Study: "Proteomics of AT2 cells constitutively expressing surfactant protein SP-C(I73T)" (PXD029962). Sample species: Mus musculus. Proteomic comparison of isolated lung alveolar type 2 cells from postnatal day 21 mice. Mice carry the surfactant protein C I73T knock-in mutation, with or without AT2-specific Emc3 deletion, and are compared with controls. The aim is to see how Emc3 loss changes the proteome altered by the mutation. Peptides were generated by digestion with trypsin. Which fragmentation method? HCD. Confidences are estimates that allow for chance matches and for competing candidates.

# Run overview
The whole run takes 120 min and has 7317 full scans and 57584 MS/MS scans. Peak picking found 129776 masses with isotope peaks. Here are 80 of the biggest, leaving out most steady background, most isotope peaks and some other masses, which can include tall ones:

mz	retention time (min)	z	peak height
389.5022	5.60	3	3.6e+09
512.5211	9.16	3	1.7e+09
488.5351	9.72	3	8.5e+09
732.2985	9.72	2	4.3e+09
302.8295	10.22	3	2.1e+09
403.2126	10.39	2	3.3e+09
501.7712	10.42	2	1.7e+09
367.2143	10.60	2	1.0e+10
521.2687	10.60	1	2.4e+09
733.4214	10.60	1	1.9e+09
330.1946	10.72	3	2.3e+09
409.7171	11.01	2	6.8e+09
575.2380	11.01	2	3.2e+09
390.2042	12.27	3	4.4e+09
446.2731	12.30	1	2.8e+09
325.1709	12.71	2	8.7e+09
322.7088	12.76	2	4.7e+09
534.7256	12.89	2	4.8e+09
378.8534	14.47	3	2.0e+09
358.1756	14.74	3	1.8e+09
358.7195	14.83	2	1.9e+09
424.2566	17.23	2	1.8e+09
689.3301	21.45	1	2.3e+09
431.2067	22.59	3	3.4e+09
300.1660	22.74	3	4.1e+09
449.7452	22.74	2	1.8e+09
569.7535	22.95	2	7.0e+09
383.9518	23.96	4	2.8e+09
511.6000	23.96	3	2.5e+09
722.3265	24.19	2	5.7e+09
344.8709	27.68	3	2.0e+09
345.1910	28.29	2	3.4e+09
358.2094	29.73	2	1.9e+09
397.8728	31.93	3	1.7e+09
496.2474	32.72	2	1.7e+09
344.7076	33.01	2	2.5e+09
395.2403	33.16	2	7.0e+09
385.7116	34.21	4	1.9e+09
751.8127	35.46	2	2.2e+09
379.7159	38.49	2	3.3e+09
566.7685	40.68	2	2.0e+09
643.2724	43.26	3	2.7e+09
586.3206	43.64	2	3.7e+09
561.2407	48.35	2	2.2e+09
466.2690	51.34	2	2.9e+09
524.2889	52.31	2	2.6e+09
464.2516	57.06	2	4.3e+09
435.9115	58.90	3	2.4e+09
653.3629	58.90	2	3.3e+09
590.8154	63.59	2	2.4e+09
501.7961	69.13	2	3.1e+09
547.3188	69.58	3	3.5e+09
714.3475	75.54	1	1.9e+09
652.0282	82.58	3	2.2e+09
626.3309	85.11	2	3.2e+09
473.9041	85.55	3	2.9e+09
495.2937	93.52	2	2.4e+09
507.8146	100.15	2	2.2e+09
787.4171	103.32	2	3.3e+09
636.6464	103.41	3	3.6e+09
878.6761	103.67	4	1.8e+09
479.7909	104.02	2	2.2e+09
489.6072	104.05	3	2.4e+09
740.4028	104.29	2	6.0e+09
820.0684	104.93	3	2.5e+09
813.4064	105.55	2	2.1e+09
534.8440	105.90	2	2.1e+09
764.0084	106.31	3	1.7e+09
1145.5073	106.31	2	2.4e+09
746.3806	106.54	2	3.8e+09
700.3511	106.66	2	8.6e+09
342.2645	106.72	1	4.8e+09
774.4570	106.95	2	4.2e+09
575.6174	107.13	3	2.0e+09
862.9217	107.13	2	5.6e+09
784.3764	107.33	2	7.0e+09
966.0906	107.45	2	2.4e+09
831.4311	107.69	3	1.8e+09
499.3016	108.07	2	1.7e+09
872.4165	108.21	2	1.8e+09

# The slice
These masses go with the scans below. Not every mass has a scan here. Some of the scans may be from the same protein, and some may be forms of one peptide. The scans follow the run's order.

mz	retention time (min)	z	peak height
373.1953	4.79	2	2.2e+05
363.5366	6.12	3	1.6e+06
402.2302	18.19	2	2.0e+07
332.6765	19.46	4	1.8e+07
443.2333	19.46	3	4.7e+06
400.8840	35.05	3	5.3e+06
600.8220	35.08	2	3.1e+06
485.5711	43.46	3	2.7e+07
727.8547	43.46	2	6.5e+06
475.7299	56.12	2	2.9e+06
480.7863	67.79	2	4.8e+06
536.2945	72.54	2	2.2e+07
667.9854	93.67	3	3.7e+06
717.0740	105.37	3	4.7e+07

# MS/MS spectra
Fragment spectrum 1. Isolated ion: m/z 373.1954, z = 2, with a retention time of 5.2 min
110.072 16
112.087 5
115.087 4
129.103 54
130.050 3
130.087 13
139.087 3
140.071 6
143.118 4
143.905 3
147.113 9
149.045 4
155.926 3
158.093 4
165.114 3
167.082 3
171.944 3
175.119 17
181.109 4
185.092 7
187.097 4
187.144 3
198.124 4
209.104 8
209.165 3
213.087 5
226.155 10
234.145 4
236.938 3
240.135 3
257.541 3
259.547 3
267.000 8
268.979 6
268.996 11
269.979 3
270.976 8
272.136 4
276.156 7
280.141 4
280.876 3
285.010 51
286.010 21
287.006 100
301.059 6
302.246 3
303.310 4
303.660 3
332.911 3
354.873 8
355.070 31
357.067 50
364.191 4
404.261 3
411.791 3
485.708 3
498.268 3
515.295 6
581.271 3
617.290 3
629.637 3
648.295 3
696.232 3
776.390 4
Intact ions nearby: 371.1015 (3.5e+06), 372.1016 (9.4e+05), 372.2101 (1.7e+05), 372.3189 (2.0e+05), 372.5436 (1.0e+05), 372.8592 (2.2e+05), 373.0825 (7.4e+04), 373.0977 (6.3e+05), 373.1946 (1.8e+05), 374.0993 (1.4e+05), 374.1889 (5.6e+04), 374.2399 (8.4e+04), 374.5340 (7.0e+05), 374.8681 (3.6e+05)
Ion assignments: 147.113 y1; 234.145 y2; 617.290 y6; 226.155 b2; 129.103 y1-18; 130.087 y1-17; 581.271 b6-18; 364.191 p-18^2
Proposed peptide: KPGNDSK (0.90)

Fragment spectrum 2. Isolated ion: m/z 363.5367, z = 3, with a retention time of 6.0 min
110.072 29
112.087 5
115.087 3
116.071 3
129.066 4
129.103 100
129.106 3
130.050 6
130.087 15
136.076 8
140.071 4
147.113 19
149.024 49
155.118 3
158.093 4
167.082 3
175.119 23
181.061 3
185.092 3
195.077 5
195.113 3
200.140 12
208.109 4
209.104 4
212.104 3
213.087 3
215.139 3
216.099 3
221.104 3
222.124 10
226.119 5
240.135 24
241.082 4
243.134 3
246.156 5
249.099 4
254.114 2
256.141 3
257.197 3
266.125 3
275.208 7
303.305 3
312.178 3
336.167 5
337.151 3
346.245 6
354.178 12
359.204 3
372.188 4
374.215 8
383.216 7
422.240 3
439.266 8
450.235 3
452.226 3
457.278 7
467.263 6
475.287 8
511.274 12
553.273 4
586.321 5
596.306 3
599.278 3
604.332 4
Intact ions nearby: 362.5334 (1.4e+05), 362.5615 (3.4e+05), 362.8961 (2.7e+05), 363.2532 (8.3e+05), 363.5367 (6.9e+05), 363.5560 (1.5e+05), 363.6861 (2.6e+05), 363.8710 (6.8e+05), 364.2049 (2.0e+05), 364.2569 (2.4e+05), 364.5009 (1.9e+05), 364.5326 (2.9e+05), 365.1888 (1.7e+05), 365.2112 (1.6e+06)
Ion assignments: 147.113 y1; 275.208 y2; 346.245 y3; 475.287 y4; 604.332 y5; 372.188 b3; 129.103 y1-18; 130.087 y1-17; 257.197 y2-18; 457.278 y4-18; 586.321 y5-18; 240.135 b2-18; 354.178 b3-18; 467.263 b4-18; 596.306 b5-18
Proposed peptide: EKNLEEAKK (0.99)

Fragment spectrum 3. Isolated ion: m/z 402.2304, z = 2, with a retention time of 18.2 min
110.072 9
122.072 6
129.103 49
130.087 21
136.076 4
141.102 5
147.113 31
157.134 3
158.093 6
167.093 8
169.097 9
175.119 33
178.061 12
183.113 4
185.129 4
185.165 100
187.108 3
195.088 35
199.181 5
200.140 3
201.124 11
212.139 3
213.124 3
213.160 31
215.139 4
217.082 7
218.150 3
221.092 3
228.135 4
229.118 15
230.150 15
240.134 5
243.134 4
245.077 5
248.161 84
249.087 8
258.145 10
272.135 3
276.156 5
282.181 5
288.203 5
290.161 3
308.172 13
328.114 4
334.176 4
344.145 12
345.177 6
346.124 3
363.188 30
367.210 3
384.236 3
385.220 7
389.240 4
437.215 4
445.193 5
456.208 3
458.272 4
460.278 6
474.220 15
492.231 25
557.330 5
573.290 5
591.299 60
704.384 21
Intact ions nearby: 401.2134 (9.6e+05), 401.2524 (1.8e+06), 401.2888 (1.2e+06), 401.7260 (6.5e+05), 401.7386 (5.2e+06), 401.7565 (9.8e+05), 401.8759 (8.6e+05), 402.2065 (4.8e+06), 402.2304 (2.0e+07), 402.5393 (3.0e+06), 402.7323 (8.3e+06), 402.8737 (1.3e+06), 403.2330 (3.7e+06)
Ion assignments: 147.113 y1; 248.161 y2; 363.188 y3; 492.231 y4; 591.299 y5; 704.384 y6; 213.160 b2; 129.103 y1-18; 130.087 y1-17; 230.150 y2-18; 345.177 y3-18; 474.220 y4-18; 573.290 y5-18; 185.165 a2; 201.124 int. VE-28; 217.082 int. DT; 229.118 int. VE; 245.077 int. ED; 328.114 int. EDT-18; 344.145 int. VED; 346.124 int. EDT; 445.193 int. VEDT
Proposed peptide: VLVEDTK (0.98)

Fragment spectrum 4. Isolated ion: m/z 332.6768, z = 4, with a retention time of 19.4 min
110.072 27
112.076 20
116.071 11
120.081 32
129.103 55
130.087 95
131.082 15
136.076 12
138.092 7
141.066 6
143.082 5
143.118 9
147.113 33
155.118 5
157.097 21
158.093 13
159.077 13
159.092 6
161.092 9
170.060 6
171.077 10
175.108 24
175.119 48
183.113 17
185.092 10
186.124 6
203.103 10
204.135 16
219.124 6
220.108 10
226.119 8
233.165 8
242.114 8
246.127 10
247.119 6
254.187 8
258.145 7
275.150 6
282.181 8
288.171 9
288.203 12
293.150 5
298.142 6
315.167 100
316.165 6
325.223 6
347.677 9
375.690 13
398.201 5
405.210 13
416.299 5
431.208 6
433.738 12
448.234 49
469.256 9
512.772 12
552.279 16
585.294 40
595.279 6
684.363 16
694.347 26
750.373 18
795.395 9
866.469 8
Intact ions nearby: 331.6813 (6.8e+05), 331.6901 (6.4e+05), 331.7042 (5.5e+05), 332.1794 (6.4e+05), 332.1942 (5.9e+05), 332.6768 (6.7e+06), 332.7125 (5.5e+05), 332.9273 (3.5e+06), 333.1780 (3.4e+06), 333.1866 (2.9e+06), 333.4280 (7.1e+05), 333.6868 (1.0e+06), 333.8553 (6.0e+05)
Ion assignments: 147.113 y1; 131.082 y2^2; 585.294 y10^2; 293.150 y10^4; 157.097 b2; 258.145 b3; 595.279 b6; 298.142 b6^2; 694.347 b7; 347.677 b7^2; 130.087 y1-17; 129.103 a2; 110.072 imm(H)
Proposed peptide: GVTEAHVDQKNK isolated at M+2 (0.90)

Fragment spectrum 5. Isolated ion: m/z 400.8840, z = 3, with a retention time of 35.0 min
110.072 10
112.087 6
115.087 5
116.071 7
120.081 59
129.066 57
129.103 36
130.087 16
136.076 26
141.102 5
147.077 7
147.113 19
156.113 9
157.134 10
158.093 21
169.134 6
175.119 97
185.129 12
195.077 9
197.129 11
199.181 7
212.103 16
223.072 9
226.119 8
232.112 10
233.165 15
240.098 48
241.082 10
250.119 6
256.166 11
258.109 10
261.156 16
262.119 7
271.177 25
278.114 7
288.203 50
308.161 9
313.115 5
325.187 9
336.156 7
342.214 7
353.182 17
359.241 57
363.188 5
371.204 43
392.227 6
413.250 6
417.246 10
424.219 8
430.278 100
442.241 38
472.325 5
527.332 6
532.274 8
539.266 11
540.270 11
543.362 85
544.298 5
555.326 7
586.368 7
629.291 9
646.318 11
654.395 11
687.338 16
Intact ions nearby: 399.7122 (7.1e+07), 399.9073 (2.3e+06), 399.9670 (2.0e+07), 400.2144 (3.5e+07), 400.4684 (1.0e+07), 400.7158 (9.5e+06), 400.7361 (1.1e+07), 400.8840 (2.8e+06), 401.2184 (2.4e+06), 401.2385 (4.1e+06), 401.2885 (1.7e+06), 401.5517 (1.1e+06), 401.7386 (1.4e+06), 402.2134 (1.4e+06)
Ion assignments: 175.119 y1; 288.203 y2; 417.246 y3; 532.274 y4; 646.318 y5; 371.204 b3; 442.241 b4; 555.326 b5; 158.093 y1-17; 271.177 y2-17; 629.291 y5-17; 120.081 b2-17^2; 527.332 a5; 112.087 imm(R-17)
Proposed peptide: RVDALNDEIR (0.99)

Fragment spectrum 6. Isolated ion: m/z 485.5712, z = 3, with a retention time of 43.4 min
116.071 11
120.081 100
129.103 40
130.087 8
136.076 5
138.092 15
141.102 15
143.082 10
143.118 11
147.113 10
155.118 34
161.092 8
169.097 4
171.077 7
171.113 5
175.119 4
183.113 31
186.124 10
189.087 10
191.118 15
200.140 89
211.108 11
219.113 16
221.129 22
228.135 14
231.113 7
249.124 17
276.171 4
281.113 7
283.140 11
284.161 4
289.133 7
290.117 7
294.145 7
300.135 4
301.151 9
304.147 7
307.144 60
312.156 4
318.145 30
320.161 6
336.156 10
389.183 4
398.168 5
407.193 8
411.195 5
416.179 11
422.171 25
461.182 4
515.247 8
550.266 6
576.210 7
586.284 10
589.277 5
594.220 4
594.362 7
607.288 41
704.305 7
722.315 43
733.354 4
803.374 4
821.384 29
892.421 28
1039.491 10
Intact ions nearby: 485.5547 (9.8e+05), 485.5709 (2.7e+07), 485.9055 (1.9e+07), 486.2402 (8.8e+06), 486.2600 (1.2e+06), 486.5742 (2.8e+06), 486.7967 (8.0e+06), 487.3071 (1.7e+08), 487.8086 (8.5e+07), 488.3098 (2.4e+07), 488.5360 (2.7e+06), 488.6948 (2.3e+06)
Ion assignments: 147.113 y1; 307.144 y2; 422.171 y3; 550.266 y4; 607.288 y5; 304.147 y5^2; 722.315 y6; 821.384 y7; 411.195 y7^2; 892.421 y8; 1039.491 y9; 228.135 b2; 129.103 y1-18; 130.087 y1-17; 289.133 y2-18; 290.117 y2-17; 589.277 y5-18; 704.305 y6-18; 803.374 y7-18; 211.108 b2-17; 200.140 a2; 143.118 int. AV-28; 161.092 int. ST-28; 171.077 int. ST-18; 171.113 int. AV; 186.124 int. GK; 189.087 int. ST; 191.118 int. FA-28; 219.113 int. FA; 221.129 int. TF-28; 231.113 int. TF-18; 249.124 int. TF; 301.151 int. DGK; 318.145 int. STF-18; 320.161 int. TFA; 336.156 int. STF; 407.193 int. STFA; 416.179 int. DGKD; 461.182 int. GKDC[+57.0215]; 120.081 imm(F)
Proposed peptide: NLSTFAVDGKDC[+57.0215]K (0.99)

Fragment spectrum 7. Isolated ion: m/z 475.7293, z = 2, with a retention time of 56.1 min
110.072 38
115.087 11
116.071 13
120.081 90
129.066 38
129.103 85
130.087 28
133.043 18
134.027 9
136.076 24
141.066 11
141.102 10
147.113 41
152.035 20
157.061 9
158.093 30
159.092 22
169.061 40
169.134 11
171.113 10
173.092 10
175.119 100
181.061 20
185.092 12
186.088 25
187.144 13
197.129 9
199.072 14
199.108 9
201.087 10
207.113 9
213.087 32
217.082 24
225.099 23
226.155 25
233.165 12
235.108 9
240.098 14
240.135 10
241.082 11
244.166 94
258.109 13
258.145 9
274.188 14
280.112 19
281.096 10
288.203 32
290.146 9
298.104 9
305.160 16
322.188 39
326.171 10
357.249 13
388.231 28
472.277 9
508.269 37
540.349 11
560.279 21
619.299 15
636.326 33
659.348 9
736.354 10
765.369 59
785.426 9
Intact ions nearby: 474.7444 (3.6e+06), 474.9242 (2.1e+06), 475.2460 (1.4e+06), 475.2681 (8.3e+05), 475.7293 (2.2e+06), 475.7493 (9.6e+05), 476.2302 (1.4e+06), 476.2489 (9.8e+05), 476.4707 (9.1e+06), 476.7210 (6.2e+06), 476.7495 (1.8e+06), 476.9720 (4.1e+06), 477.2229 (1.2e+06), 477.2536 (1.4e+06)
Ion assignments: 175.119 y1; 322.188 y2; 508.269 y3; 636.326 y4; 765.369 y5; 186.088 b2; 305.160 y2-17; 619.299 y4-17; 169.061 b2-17; 298.104 b3-17; 158.093 a2; 120.081 imm(F); 159.092 imm(W)
Proposed peptide: GQEQWFR (0.99)

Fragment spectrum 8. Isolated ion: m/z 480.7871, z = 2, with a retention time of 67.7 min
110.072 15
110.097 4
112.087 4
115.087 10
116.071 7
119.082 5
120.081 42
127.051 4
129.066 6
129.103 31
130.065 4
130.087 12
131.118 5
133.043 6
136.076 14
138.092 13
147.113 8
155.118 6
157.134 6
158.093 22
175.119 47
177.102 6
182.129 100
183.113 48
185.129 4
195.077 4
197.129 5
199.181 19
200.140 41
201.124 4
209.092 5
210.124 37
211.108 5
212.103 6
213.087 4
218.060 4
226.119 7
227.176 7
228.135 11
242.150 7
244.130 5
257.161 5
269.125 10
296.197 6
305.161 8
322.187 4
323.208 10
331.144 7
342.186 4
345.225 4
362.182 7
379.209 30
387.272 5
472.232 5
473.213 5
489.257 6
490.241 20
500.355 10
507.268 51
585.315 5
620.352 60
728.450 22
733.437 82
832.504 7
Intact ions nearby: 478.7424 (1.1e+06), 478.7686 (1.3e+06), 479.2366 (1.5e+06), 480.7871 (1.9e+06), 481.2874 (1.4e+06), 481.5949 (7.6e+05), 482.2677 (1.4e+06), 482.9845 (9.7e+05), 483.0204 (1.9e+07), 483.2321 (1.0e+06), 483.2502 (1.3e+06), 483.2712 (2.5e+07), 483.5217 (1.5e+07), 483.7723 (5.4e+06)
Ion assignments: 175.119 y1; 322.187 y2; 379.209 y3; 507.268 y4; 620.352 y5; 733.437 y6; 832.504 y7; 228.135 b2; 158.093 y1-17; 305.161 y2-17; 362.182 y3-17; 489.257 y4-18; 490.241 y4-17; 210.124 b2-18; 211.108 b2-17; 323.208 b3-18; 200.140 a2; 199.181 int. II-28; 227.176 int. II; 242.150 int. IQ; 112.087 imm(R-17); 120.081 imm(F)
Proposed peptide: QVIIQGFR (0.99)

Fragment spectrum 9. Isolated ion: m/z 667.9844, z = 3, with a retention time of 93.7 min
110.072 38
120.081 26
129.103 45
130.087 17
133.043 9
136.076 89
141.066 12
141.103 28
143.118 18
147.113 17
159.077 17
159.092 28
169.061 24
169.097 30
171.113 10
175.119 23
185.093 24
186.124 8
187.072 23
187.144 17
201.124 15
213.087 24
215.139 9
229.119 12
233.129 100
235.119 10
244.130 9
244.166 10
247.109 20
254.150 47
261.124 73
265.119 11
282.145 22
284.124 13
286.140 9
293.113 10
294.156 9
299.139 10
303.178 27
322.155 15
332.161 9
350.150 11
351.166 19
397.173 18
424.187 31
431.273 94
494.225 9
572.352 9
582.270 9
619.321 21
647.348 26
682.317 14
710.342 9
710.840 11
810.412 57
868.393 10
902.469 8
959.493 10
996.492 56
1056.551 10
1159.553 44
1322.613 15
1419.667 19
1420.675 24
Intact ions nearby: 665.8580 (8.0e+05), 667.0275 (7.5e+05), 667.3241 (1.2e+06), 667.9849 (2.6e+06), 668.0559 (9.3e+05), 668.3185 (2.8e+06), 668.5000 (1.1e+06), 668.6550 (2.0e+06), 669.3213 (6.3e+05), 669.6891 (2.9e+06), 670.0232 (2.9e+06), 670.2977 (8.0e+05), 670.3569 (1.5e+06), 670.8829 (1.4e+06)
Ion assignments: 147.113 y1; 431.273 y3; 647.348 y5; 810.412 y6; 996.492 y7; 1159.553 y8; 1322.613 y9; 1419.667 y10; 710.342 y10^2; 187.072 b2; 129.103 y1-18; 130.087 y1-17; 169.061 b2-18; 282.145 b3-18; 397.173 b4-18; 494.225 b5-18; 159.077 a2; 284.124 int. DPA; 286.140 int. GID; 332.161 int. APY; 424.187 int. PYY; 136.076 imm(Y); 159.092 imm(W); 710.840 y10^2 isotope; 1420.675 y10 isotope
Proposed peptide: EGIDPAPYYWYTDQRK (0.99)

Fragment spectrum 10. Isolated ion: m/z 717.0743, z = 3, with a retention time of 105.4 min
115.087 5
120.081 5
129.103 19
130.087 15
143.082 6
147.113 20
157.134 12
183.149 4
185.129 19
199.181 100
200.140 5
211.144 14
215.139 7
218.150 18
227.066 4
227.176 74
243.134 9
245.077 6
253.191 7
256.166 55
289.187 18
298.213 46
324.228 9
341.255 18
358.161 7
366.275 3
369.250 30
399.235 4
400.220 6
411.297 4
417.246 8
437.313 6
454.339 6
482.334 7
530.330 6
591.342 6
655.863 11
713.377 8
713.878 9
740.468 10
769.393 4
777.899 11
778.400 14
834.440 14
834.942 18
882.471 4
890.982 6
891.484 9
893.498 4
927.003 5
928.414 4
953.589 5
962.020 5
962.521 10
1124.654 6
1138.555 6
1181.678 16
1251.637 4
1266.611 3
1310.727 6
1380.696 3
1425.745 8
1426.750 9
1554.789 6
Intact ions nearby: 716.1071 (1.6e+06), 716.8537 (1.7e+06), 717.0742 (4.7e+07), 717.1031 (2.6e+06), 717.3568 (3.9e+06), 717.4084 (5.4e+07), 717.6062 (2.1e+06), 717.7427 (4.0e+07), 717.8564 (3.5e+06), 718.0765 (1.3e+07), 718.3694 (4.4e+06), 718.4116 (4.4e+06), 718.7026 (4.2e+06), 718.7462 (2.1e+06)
Ion assignments: 147.113 y1; 218.150 y2; 289.187 y3; 417.246 y4; 530.330 y5; 740.468 y7; 953.589 y9; 1124.654 y11; 1181.678 y12; 591.342 y12^2; 1310.727 y13; 655.863 y13^2; 1425.745 y14; 713.377 y14^2; 1554.789 y15; 777.899 y15^2; 834.440 y16^2; 890.982 y17^2; 962.020 y19^2; 227.176 b2; 298.213 b3; 369.250 b4; 482.334 b5; 129.103 y1-18; 130.087 y1-17; 200.140 y2-18; 399.235 y4-18; 400.220 y4-17; 882.471 y17-17^2; 199.181 a2; 341.255 a4; 454.339 a5; 115.087 int. AA-28; 143.082 int. AA; 157.134 int. LA-28; 183.149 int. PL-28; 185.129 int. LA; 211.144 int. PL; 215.139 int. LE-28; 227.066 int. ED-18; 243.134 int. LE; 245.077 int. ED; 256.166 int. LAA; 324.228 int. PLL; 358.161 int. LED; 713.878 y14^2 isotope; 778.400 y15^2 isotope; 834.942 y16^2 isotope; 891.484 y17^2 isotope; 962.521 y19^2 isotope; 1426.750 y14 isotope
Proposed peptide: LLAALLEDEGGNGRPLLQAAK (0.99)

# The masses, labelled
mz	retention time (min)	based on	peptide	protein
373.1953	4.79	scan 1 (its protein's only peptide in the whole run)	KPGNDSK	Kmt2d (rests on one peptide)
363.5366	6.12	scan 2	EKNLEEAKK	Nars1
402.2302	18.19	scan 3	VLVEDTK	Tln1
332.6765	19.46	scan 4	GVTEAHVDQKNK isolated at M+2	Gatd3
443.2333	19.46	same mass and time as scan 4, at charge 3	GVTEAHVDQKNK isolated at M+2	Gatd3
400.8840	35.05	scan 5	RVDALNDEIR	Smc3
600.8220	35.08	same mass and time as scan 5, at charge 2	RVDALNDEIR	Smc3
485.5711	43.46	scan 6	NLSTFAVDGKDC[+57.0215]K	Gatd3
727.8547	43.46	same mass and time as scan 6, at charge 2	NLSTFAVDGKDC[+57.0215]K	Gatd3
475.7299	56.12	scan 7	GQEQWFR	H2-D1 (or a close relative)
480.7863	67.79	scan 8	QVIIQGFR	Smc3
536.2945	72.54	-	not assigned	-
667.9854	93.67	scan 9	EGIDPAPYYWYTDQRK	Nars1
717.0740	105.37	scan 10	LLAALLEDEGGNGRPLLQAAK	Tln1

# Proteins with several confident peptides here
- Scans 2 and 9: 2 peptides of Asparagine--tRNA ligase, cytoplasmic (Nars1, Q8BP47). These scans cover residues 103-111 and 503-518 of its 559 residues.
- Scans 3 and 10: 2 peptides of Talin-1 (Tln1, P26039). These scans cover residues 593-613 and 2025-2031 of its 2541 residues.
- Scans 4 and 6: 2 peptides of Glutamine amidotransferase-like class 1 domain-containing protein 3, mitochondrial (Gatd3, Q9D172). These scans cover residues 140-152 and 222-233 of its 266 residues.
- Scans 5 and 8: 2 peptides of Structural maintenance of chromosomes protein 3 (Smc3, Q9CW03). These scans cover residues 5-12 and 796-805 of its 1217 residues.